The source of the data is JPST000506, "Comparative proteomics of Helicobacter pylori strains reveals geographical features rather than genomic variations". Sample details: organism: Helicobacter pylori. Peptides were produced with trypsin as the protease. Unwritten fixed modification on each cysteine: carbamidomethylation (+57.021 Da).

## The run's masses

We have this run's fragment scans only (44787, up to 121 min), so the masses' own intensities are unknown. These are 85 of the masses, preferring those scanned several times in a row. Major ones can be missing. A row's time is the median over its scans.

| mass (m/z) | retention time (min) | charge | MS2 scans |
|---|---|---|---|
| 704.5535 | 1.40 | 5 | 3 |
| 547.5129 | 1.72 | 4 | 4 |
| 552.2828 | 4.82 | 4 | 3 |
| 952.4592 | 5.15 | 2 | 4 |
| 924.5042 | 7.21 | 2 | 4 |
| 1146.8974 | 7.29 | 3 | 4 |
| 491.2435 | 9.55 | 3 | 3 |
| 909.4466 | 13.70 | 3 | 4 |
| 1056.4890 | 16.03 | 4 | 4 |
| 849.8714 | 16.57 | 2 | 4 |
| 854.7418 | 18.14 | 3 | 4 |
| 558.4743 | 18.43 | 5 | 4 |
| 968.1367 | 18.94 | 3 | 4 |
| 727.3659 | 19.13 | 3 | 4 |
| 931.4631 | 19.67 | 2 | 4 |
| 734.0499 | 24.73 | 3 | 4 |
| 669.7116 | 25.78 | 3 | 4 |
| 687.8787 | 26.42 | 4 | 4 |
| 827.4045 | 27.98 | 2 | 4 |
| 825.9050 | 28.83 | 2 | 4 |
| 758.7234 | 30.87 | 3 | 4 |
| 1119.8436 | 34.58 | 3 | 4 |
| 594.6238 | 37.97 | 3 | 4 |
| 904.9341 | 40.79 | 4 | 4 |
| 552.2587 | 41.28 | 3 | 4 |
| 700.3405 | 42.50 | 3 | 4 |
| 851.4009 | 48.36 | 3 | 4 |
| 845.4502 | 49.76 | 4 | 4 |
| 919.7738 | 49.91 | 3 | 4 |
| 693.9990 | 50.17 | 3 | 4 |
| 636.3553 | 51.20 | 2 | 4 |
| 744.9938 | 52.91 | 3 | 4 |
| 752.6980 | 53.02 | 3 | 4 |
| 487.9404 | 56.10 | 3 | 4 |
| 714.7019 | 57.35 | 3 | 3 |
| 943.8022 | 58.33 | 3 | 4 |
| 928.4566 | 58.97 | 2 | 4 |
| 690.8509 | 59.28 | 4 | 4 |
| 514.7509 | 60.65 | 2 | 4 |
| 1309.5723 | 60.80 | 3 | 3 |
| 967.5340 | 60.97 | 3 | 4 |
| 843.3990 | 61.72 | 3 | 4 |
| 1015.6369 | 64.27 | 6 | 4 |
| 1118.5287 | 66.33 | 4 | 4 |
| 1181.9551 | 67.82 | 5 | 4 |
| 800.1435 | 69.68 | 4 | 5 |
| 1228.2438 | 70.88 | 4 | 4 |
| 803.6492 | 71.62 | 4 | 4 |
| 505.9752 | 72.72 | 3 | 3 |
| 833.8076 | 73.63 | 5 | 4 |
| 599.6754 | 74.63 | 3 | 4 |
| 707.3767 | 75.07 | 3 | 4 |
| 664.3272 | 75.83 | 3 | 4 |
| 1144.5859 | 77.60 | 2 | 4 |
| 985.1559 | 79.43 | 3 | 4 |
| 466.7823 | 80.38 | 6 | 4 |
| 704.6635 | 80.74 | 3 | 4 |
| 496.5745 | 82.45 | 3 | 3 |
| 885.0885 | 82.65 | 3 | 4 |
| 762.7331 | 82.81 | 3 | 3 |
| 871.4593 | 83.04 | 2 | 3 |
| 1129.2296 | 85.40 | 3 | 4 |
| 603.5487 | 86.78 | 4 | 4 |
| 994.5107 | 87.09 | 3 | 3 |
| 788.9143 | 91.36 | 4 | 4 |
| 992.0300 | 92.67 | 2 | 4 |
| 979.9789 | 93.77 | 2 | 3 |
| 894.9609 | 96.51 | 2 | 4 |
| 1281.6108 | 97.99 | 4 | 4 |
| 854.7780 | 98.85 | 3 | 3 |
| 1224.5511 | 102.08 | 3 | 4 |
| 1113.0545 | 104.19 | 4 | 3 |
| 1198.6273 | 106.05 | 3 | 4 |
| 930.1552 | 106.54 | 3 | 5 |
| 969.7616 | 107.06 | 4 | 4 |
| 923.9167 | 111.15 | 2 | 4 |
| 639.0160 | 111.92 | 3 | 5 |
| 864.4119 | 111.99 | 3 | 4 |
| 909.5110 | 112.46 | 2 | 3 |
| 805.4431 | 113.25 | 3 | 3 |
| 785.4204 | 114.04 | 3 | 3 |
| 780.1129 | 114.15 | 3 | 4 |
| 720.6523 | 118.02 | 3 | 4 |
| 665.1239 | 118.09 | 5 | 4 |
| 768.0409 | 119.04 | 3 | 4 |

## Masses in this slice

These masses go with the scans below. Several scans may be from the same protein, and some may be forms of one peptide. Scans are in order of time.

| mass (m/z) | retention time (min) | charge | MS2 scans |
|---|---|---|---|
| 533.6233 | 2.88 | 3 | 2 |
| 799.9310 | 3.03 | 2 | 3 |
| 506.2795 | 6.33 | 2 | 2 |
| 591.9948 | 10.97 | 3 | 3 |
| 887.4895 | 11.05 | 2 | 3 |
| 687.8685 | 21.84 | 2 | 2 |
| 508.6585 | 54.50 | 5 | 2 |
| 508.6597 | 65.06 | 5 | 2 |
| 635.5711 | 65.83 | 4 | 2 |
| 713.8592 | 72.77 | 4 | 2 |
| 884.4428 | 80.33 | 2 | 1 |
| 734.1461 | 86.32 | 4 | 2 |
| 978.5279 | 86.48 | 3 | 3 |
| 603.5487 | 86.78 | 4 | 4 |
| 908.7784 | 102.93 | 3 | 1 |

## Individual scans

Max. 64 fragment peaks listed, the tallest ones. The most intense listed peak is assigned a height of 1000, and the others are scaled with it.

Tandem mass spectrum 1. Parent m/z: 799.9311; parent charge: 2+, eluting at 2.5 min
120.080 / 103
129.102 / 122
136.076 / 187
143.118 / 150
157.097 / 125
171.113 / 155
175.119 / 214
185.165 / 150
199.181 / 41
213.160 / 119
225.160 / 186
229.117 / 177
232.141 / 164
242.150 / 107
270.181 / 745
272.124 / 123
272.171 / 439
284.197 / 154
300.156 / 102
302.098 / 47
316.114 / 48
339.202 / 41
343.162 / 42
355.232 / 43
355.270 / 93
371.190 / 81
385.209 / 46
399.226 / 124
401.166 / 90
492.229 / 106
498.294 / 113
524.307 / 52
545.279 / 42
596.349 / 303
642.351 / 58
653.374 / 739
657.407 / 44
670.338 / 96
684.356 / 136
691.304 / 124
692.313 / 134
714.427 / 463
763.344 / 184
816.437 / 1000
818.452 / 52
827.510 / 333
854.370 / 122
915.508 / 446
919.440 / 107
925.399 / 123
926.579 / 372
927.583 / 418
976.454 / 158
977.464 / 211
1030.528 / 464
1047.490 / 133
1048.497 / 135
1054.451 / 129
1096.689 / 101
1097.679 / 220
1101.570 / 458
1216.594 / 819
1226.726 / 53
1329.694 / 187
Sequence: VGLLDADVYGPNIPR (very strong)
From: Iron-sulfur cluster carrier protein (HGK51_01075, A0ABD7CBP1)
Ion assignments: y_1 = 175.119, y_2 = 272.171, y_5 = 596.349, y_6 = 653.374, y_7 = 816.437, y_8 = 915.508, y_9 = 1030.528, y_10 = 1101.570, y_11 = 1216.594, y_12 = 1329.694, b_2 = 157.097, b_3 = 270.181, b_5 = 498.294, b_7 = 684.356, a_2 = 129.102, GL-CO internal = 143.118, GL internal = 171.113, LD internal = 229.117, GLL internal = 284.197, LDA internal = 300.156, DAD internal = 302.098, GLLD internal = 399.226, DADV internal = 401.166, imm. Y = 136.076

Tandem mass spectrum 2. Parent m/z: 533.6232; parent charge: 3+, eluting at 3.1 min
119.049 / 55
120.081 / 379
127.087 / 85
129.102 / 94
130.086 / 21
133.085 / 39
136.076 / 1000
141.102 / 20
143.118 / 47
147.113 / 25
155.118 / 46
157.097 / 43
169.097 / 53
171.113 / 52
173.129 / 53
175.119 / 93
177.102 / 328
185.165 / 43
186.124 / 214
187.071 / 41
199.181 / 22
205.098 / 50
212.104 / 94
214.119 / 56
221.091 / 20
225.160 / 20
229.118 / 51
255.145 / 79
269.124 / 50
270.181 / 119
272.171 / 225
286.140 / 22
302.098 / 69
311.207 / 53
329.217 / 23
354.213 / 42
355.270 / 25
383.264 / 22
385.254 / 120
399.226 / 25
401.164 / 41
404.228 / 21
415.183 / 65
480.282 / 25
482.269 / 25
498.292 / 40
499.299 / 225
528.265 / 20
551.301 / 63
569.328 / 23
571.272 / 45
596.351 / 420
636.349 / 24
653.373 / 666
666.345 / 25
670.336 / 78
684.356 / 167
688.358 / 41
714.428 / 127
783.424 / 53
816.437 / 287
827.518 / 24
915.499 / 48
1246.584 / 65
Same neutral mass as scan 1, in a different charge state. Recurring here: scan 1's b_5, b_7, y_1, y_2, y_5, y_6, y_7 and y_8.
Sequence: VGLLDADVYGPNIPR (very strong)
From: Iron-sulfur cluster carrier protein (HGK51_01075, A0ABD7CBP1)
Ion assignments: y_1 = 175.119, y_2 = 272.171, y_3 = 385.254, y_4 = 499.299, y_5 = 596.351, y_6 = 653.373, y_7 = 816.437, y_8 = 915.499, b_2 = 157.097, b_3 = 270.181, b_4 = 383.264, b_5 = 498.292, b_6 = 569.328, b_7 = 684.356, b_8 = 783.424, y_2-NH3 = 255.145, y_4-NH3 = 482.269, y_6-NH3 = 636.349, b_5-H2O = 480.282, b_7-H2O = 666.345, a_2 = 129.102, a_4 = 355.270, GL-CO internal = 143.118, GL internal = 171.113, DA internal = 187.071, PN internal = 212.104, YG internal = 221.091, LD internal = 229.118, GPN internal = 269.124, ADV internal = 286.140, DAD internal = 302.098, GLLD internal = 399.226, DADV internal = 401.164, LDAD internal = 415.183, imm. Y = 136.076

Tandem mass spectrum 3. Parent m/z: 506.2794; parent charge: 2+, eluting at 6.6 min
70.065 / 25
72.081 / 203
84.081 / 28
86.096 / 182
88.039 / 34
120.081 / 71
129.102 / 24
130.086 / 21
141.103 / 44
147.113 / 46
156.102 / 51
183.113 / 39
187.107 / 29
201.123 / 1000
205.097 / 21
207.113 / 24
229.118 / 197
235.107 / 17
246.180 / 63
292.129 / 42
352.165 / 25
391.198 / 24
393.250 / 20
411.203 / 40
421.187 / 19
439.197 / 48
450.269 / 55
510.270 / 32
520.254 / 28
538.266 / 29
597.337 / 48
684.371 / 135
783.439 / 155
Sequence: DIVSFGFVK (very strong)
From: Iron-sulfur cluster carrier protein (HGK51_01075, A0ABD7CBP1)
Ion assignments: y_1 = 147.113, y_2 = 246.180, y_3 = 393.250, y_4 = 450.269, y_5 = 597.337, y_6 = 684.371, y_7 = 783.439, b_2 = 229.118, y_1-H2O = 129.102, y_1-NH3 = 130.086, a_1 = 88.039, a_2 = 201.123, VS internal = 187.107, FG internal = 205.097, SF-CO internal = 207.113, SF internal = 235.107, SFG internal = 292.129, FGF internal = 352.165, VSFG internal = 391.198, SFGF internal = 439.197, imm. V = 72.081, imm. K-NH3 = 84.081, imm. L/I = 86.096, imm. F = 120.081

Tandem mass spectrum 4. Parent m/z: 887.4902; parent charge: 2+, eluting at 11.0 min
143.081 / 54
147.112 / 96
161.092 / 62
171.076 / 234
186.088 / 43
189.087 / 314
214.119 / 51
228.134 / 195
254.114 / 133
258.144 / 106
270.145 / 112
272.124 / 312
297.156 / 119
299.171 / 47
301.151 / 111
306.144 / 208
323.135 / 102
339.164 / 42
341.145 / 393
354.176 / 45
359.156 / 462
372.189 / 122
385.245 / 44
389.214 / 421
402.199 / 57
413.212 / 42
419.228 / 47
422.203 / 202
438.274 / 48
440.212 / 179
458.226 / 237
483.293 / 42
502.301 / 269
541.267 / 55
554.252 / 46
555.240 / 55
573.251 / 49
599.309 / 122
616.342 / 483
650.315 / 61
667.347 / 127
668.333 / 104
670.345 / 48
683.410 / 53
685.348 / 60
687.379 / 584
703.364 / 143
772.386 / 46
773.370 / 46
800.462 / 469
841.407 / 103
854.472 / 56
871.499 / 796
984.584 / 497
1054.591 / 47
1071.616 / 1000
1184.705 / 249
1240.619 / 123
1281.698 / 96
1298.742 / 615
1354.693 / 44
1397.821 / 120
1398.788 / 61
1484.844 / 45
Sequence: STTSVNLSIALANLNQK (very strong)
From: Iron-sulfur cluster carrier protein (HGK51_01075, A0ABD7CBP1)
Ion assignments: y_1 = 147.112, y_3 = 389.214, y_4 = 502.301, y_5 = 616.342, y_6 = 687.379, y_7 = 800.462, y_8 = 871.499, y_9 = 984.584, y_10 = 1071.616, y_11 = 1184.705, y_12 = 1298.742, y_13 = 1397.821, y_14 = 1484.844, b_2 = 189.087, b_7 = 703.364, y_2-NH3 = 258.144, y_3-NH3 = 372.189, y_5-NH3 = 599.309, y_8-NH3 = 854.472, y_10-NH3 = 1054.591, b_2-H2O = 171.076, b_3-H2O = 272.124, b_4-H2O = 359.156, b_5-H2O = 458.226, b_6-NH3 = 573.251, b_7-H2O = 685.348, b_8-H2O = 772.386, b_8-NH3 = 773.370, a_2 = 161.092, AN internal = 186.088, VN internal = 214.119, NL internal = 228.134, LAN internal = 299.171, SVN internal = 301.151, LSIA internal = 385.245, TSVN internal = 402.199, ANLN internal = 413.212

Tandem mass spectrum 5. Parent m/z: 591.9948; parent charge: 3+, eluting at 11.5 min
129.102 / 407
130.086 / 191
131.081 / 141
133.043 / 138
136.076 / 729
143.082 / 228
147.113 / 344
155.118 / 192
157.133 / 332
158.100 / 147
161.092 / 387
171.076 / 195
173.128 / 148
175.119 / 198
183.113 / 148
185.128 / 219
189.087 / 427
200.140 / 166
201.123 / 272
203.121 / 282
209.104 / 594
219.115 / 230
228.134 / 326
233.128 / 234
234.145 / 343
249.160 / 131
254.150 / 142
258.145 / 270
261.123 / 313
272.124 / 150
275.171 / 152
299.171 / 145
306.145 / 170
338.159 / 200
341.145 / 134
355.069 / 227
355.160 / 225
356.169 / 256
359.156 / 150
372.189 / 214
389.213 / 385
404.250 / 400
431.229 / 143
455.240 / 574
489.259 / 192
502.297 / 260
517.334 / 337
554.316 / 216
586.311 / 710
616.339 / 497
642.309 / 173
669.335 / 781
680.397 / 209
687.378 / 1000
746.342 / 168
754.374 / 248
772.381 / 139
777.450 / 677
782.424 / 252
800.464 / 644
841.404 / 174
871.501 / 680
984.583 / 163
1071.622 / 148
Same neutral mass as scan 4, in a different charge state and at about the same time. Shared peaks include that scan's y_3, y_4, y_5, y_6, y_7, y_8, y_9 and y_10.
Sequence: STTSVNLSIALANLNQK (very strong)
From: Iron-sulfur cluster carrier protein (HGK51_01075, A0ABD7CBP1)
Ion assignments: y_1 = 147.113, y_2 = 275.171, y_3 = 389.213, y_4 = 502.297, y_5 = 616.339, y_6 = 687.378, y_7 = 800.464, y_8 = 871.501, y_9 = 984.583, y_10 = 1071.622, b_2 = 189.087, y_1-H2O = 129.102, y_1-NH3 = 130.086, y_2-NH3 = 258.145, y_3-NH3 = 372.189, b_2-H2O = 171.076, b_3-H2O = 272.124, b_4-H2O = 359.156, b_8-H2O = 772.381, a_2 = 161.092, LAN internal = 299.171

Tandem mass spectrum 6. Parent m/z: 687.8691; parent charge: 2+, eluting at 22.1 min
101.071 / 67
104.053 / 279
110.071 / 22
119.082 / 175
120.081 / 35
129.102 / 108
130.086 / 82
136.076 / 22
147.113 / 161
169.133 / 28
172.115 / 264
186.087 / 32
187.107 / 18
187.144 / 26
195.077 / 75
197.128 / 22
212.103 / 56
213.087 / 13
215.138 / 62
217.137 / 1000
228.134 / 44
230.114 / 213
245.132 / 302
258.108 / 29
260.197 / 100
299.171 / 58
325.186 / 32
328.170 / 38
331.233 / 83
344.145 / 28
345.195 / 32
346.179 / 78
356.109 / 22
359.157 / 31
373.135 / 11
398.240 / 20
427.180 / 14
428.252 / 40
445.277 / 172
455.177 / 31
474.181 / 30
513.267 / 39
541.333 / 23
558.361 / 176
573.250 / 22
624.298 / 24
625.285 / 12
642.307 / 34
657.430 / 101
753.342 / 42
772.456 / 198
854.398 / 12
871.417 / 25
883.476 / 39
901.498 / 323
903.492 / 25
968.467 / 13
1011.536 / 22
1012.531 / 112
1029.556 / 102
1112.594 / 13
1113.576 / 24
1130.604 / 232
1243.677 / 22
Sequence: MLTQEDVLNALK (very strong)
From: Iron-sulfur cluster carrier protein (HGK51_01075, A0ABD7CBP1)
Ion assignments: y_1 = 147.113, y_2 = 260.197, y_3 = 331.233, y_4 = 445.277, y_5 = 558.361, y_6 = 657.430, y_7 = 772.456, y_8 = 901.498, y_9 = 1029.556, y_10 = 1130.604, y_11 = 1243.677, b_2 = 245.132, b_3 = 346.179, y_1-H2O = 129.102, y_1-NH3 = 130.086, y_4-NH3 = 428.252, y_5-NH3 = 541.333, y_9-NH3 = 1012.531, y_10-H2O = 1112.594, y_10-NH3 = 1113.576, b_3-H2O = 328.170, a_2 = 217.137, NA internal = 186.087, LT-CO internal = 187.144, LT-H2O internal = 197.128, TQ-H2O internal = 212.103, LT internal = 215.138, LN internal = 228.134, TQ internal = 230.114, QE internal = 258.108, LNA internal = 299.171, EDV internal = 344.145, TQE internal = 359.157, QED internal = 373.135, VLNA internal = 398.240, TQED internal = 474.181, imm. Q = 101.071, imm. M = 104.053

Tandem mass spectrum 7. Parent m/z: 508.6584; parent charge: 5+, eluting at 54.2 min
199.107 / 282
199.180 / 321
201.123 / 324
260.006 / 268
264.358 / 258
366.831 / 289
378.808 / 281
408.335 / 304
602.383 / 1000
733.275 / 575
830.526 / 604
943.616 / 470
Sequence: KLHIPIAGIVENMGSFVCEHCK (weak)
From: Iron-sulfur cluster carrier protein (HGK51_01075, A0ABD7CBP1), if the peptide is right
Ion assignments: y_5 = 733.275, b_8 = 830.526, b_9 = 943.616

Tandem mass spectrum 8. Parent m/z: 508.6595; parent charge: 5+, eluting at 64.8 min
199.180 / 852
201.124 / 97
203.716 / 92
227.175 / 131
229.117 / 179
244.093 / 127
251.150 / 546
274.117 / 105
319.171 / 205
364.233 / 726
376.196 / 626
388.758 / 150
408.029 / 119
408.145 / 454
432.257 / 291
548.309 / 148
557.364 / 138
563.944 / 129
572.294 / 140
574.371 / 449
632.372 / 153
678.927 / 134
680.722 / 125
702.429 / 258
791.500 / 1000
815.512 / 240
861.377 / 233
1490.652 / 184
Sequence: LHIPIAGIVENMGSFVCEHCKK (strong)
From: Iron-sulfur cluster carrier protein (HGK51_01075, A0ABD7CBP1)
Ion assignments: y_4 = 572.294, y_6 = 861.377, b_2 = 251.150, b_3 = 364.233, b_5 = 574.371, b_7 = 702.429, b_8 = 815.512

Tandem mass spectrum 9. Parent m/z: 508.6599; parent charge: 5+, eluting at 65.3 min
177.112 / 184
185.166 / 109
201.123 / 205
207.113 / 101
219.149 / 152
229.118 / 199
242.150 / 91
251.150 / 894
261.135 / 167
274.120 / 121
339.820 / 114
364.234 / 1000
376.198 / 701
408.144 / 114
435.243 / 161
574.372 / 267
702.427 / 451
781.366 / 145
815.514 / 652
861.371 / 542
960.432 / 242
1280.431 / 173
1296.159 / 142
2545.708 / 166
Same precursor as scan 8. The peaks in common include scan 8's b_2, b_3, b_5, b_7, b_8 and y_6.
Sequence: LHIPIAGIVENMGSFVCEHCKK (strong)
From: Iron-sulfur cluster carrier protein (HGK51_01075, A0ABD7CBP1)
Ion assignments: y_3 = 435.243, y_6 = 861.371, y_7 = 960.432, b_2 = 251.150, b_3 = 364.234, b_5 = 574.372, b_7 = 702.427, b_8 = 815.514, VE-CO internal = 201.123, VE internal = 229.118, IAG internal = 242.150

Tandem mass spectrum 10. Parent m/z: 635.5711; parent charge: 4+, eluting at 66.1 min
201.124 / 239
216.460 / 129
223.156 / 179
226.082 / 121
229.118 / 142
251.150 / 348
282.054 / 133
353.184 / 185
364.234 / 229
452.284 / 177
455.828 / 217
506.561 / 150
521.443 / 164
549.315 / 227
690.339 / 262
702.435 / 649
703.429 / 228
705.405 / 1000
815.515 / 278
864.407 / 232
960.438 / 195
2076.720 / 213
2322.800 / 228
Same neutral mass as scan 8, at another charge. Shared peaks include that scan's b_2, b_3, b_7 and b_8.
Sequence: LHIPIAGIVENMGSFVCEHCKK (weak)
From: Iron-sulfur cluster carrier protein (HGK51_01075, A0ABD7CBP1), if the peptide is right
Ion assignments: y_7 = 960.438, b_2 = 251.150, b_3 = 364.234, b_7 = 702.435, b_8 = 815.515, a_2 = 223.156, PIAGI internal = 452.284

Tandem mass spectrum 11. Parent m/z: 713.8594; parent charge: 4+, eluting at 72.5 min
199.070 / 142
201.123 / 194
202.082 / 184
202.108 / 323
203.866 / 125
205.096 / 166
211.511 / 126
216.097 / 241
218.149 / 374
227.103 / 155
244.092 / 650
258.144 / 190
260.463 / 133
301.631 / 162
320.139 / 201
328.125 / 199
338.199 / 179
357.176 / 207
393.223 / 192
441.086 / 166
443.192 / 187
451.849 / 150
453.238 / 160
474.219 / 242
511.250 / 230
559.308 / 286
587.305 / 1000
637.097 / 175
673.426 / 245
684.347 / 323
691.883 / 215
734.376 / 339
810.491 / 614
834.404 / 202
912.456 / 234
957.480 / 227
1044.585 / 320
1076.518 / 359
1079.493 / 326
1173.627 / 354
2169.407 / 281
Sequence: KESEIFGSNSMNELLEAYHTQILAK (strong)
From: Iron-sulfur cluster carrier protein (HGK51_01075, A0ABD7CBP1)
Ion assignments: y_2 = 218.149, y_6 = 673.426, y_7 = 810.491, y_9 = 1044.585, y_10 = 1173.627, b_2 = 258.144, b_4 = 474.219, b_5 = 587.305, b_6 = 734.376, b_10 = 1079.493, y_2-NH3 = 201.123, y_12-NH3++ = 691.883, a_5 = 559.308, SN internal = 202.082, FG internal = 205.096, NE-CO internal = 216.097, NE internal = 244.092, NEL internal = 357.176

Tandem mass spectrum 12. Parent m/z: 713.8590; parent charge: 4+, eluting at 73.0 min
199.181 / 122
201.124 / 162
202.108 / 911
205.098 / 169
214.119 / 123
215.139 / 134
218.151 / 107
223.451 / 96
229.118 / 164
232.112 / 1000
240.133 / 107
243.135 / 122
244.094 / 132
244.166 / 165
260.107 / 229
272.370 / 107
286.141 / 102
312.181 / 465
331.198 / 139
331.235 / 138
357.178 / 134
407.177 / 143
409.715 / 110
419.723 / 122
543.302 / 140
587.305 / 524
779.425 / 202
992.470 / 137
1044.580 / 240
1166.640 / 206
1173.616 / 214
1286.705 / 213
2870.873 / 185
Same precursor as scan 11. Recurring here: that scan's b_5, y_2, y_9 and y_10.
Sequence: KESEIFGSNSMNELLEAYHTQILAK (strong)
From: Iron-sulfur cluster carrier protein (HGK51_01075, A0ABD7CBP1)
Ion assignments: y_2 = 218.151, y_3 = 331.235, y_9 = 1044.580, y_10 = 1173.616, y_11 = 1286.705, b_5 = 587.305, b_9 = 992.470, y_2-NH3 = 201.124, b_2-H2O = 240.133, NEL internal = 357.178

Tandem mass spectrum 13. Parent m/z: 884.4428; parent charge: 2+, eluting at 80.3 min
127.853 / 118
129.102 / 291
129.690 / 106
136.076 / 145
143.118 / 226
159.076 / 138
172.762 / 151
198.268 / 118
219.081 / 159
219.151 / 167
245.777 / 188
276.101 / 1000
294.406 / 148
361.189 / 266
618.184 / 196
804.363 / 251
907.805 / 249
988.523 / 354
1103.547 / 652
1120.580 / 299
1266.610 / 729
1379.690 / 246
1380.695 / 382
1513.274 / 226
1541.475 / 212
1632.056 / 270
Sequence: SMGLLYDEGQSLIWR (strong)
From: Iron-sulfur cluster carrier protein (HGK51_01075, A0ABD7CBP1)
Ion assignments: y_8 = 988.523, y_9 = 1103.547, y_10 = 1266.610, y_11 = 1379.690, b_2 = 219.081, b_3 = 276.101, imm. Y = 136.076, y_11 isotope = 1380.695

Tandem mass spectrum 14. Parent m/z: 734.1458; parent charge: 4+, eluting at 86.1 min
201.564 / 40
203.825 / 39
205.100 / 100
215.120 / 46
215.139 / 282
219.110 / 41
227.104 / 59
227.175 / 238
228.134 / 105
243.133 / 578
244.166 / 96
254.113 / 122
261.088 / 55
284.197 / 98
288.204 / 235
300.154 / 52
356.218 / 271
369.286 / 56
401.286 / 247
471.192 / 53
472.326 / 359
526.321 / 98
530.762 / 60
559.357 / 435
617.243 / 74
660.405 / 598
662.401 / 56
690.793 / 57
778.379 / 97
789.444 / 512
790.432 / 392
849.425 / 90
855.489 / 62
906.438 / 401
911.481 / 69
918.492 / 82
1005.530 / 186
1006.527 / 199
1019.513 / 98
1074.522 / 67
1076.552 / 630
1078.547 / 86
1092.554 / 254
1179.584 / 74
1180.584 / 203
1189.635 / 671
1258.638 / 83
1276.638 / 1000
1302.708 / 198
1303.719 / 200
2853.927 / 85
Sequence: NIALHDNQLGLLIEIPSSSEETSAILR (very strong)
From: Iron-sulfur cluster carrier protein (HGK51_01075, A0ABD7CBP1)
Ion assignments: y_2 = 288.204, y_3 = 401.286, y_4 = 472.326, y_5 = 559.357, y_6 = 660.405, y_7 = 789.444, y_8 = 918.492, y_9 = 1005.530, y_10 = 1092.554, y_11 = 1179.584, y_12 = 1276.638, b_2 = 228.134, b_7 = 778.379, b_8 = 906.438, b_9 = 1019.513, b_10 = 1076.552, b_11 = 1189.635, b_12 = 1302.708, y_12-H2O = 1258.638, IE-CO internal = 215.139, LL internal = 227.175, IE internal = 243.133, LGL internal = 284.197, LIE internal = 356.218, PSSSEE internal = 617.243, y_9 isotope = 1006.527, b_12 isotope = 1303.719

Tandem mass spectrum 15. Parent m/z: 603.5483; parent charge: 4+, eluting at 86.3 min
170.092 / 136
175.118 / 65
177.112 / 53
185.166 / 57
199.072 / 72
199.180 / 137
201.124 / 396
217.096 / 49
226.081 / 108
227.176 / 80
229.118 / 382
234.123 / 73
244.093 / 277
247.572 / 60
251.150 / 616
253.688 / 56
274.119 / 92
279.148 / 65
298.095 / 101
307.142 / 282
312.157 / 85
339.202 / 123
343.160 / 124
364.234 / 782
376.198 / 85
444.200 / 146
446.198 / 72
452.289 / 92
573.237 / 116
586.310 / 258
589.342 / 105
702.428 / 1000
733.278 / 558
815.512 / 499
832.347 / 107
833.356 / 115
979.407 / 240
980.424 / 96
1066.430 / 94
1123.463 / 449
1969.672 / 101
Relative to scan 8, this peptide measures about 128.10 Da lighter. Recurring here: that scan's b_2, b_3, b_7 and b_8. Moved by the same mass: scan 8's y_4 to 444.200 (y_3 here), y_6 to 733.278 (y_5 here).
Sequence: LHIPIAGIVENMGSFVCEHCK (very strong)
From: Iron-sulfur cluster carrier protein (HGK51_01075, A0ABD7CBP1)
Ion assignments: y_2 = 307.142, y_3 = 444.200, y_4 = 573.237, y_5 = 733.278, y_6 = 832.347, y_7 = 979.407, y_8 = 1066.430, y_9 = 1123.463, b_2 = 251.150, b_3 = 364.234, b_7 = 702.428, b_8 = 815.512, VE-CO internal = 201.124, EN-H2O internal = 226.081, VE internal = 229.118, EN internal = 244.093, HC internal = 298.095, PIAG internal = 339.202, VEN internal = 343.160, PIAGI internal = 452.289, y_6 isotope = 833.356

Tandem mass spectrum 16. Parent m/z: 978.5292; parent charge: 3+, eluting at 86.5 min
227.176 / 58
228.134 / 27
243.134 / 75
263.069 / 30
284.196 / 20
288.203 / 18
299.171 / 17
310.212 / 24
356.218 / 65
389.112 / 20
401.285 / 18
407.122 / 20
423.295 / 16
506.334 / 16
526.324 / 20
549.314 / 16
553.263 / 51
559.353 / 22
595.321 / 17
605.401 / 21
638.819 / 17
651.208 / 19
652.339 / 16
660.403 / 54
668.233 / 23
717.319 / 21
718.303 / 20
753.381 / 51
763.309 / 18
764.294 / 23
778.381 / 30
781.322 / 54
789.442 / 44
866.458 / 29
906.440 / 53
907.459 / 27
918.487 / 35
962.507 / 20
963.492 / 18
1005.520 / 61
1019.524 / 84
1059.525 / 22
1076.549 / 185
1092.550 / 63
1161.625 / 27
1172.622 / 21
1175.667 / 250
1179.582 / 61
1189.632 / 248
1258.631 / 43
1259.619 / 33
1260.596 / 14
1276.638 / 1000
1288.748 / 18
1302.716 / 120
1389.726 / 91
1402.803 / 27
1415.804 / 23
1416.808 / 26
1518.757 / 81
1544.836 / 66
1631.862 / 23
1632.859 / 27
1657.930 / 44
Same neutral mass as scan 14, at another charge and at about the same time. The peaks in common include that scan's y_5, y_6, y_7, y_8, y_9, y_10, y_11 and y_12.
Sequence: NIALHDNQLGLLIEIPSSSEETSAILR (very strong)
From: Iron-sulfur cluster carrier protein (HGK51_01075, A0ABD7CBP1)
Ion assignments: y_2 = 288.203, y_3 = 401.285, y_5 = 559.353, y_6 = 660.403, y_7 = 789.442, y_8 = 918.487, y_9 = 1005.520, y_10 = 1092.550, y_11 = 1179.582, y_12 = 1276.638, y_12++ = 638.819, y_13 = 1389.726, y_14 = 1518.757, y_15 = 1631.862, b_2 = 228.134, b_3 = 299.171, b_5 = 549.314, b_7 = 778.381, b_8 = 906.440, b_9 = 1019.524, b_10 = 1076.549, b_11 = 1189.632, b_11++ = 595.321, b_12 = 1302.716, b_13 = 1415.804, b_14 = 1544.836, b_15 = 1657.930, y_12-H2O = 1258.631, y_12-NH3 = 1259.619, b_10-NH3 = 1059.525, LL internal = 227.176, IE internal = 243.134, LGL internal = 284.196, LIE internal = 356.218, b_13 isotope = 1416.808, y_15 isotope = 1632.859

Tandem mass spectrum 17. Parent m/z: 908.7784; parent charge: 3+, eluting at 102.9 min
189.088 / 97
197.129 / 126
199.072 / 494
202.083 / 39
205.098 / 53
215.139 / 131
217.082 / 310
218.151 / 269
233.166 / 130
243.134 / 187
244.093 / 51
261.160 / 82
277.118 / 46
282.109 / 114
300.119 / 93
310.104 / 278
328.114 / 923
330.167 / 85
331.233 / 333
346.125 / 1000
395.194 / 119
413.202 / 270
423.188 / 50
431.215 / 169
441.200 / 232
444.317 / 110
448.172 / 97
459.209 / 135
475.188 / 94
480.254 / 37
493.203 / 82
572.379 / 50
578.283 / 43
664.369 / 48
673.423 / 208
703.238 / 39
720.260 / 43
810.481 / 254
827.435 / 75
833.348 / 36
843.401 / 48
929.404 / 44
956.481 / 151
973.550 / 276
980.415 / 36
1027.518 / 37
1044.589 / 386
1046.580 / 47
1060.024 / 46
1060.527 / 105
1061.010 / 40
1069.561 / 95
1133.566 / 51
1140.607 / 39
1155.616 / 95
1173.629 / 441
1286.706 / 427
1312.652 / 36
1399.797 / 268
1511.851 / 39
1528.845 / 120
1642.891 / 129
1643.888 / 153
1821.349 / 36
Relative to scan 12, the neutral mass is about 128.09 Da lighter. Recurring here: scan 12's y_2, y_3, y_9, y_10 and y_11. Moved by the same mass: scan 12's b_5 to 459.209 (b_4 here).
Sequence: ESEIFGSNSMNELLEAYHTQILAK (very strong)
From: Iron-sulfur cluster carrier protein (HGK51_01075, A0ABD7CBP1)
Ion assignments: y_2 = 218.151, y_3 = 331.233, y_4 = 444.317, y_5 = 572.379, y_6 = 673.423, y_7 = 810.481, y_8 = 973.550, y_9 = 1044.589, y_10 = 1173.629, y_11 = 1286.706, y_12 = 1399.797, y_13 = 1528.845, y_14 = 1642.891, y_19++ = 1060.024, y_20++ = 1133.566, b_2 = 217.082, b_3 = 346.125, b_4 = 459.209, y_10-H2O = 1155.616, b_2-H2O = 199.072, b_3-H2O = 328.114, b_4-H2O = 441.200, a_2 = 189.088, a_4 = 431.215, SN internal = 202.083, FG internal = 205.098, EI-CO internal = 215.139, IF-CO internal = 233.166, EI internal = 243.134, NE internal = 244.093, IF internal = 261.160, SEI internal = 330.167, HTQI internal = 480.254, y_19++ isotope = 1060.527, y_14 isotope = 1643.888

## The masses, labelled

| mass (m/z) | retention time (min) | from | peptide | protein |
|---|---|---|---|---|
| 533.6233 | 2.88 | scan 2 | VGLLDADVYGPNIPR | Iron-sulfur cluster carrier protein (A0ABD7CBP1) |
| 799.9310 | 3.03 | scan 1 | VGLLDADVYGPNIPR | Iron-sulfur cluster carrier protein (A0ABD7CBP1) |
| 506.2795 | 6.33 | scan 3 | DIVSFGFVK | Iron-sulfur cluster carrier protein (A0ABD7CBP1) |
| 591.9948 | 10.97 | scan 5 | STTSVNLSIALANLNQK | Iron-sulfur cluster carrier protein (A0ABD7CBP1) |
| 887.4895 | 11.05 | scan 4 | STTSVNLSIALANLNQK | Iron-sulfur cluster carrier protein (A0ABD7CBP1) |
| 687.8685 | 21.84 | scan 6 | MLTQEDVLNALK | Iron-sulfur cluster carrier protein (A0ABD7CBP1) |
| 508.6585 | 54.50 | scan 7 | KLHIPIAGIVENMGSFVCEHCK (uncertain) | Iron-sulfur cluster carrier protein (A0ABD7CBP1), if the peptide is right |
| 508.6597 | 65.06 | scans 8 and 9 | LHIPIAGIVENMGSFVCEHCKK | Iron-sulfur cluster carrier protein (A0ABD7CBP1) |
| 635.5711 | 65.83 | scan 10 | LHIPIAGIVENMGSFVCEHCKK (uncertain) | Iron-sulfur cluster carrier protein (A0ABD7CBP1), if the peptide is right |
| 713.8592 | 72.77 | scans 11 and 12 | KESEIFGSNSMNELLEAYHTQILAK | Iron-sulfur cluster carrier protein (A0ABD7CBP1) |
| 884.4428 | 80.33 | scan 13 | SMGLLYDEGQSLIWR | Iron-sulfur cluster carrier protein (A0ABD7CBP1) |
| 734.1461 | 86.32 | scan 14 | NIALHDNQLGLLIEIPSSSEETSAILR | Iron-sulfur cluster carrier protein (A0ABD7CBP1) |
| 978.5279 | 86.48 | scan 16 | NIALHDNQLGLLIEIPSSSEETSAILR | Iron-sulfur cluster carrier protein (A0ABD7CBP1) |
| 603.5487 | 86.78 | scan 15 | LHIPIAGIVENMGSFVCEHCK | Iron-sulfur cluster carrier protein (A0ABD7CBP1) |
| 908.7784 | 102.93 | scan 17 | ESEIFGSNSMNELLEAYHTQILAK | Iron-sulfur cluster carrier protein (A0ABD7CBP1) |

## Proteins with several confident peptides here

- Scans 1, 2, 3, 4, 5, 6, 8, 9, 11, 12, 13, 14, 15, 16 and 17: 10 peptides of Iron-sulfur cluster carrier protein (HGK51_01075, A0ABD7CBP1). These scans cover residues 46-57, 67-102, 157-188, 218-232 and 303-348 of its 413 residues. Scans 7 and 10 may belong here too.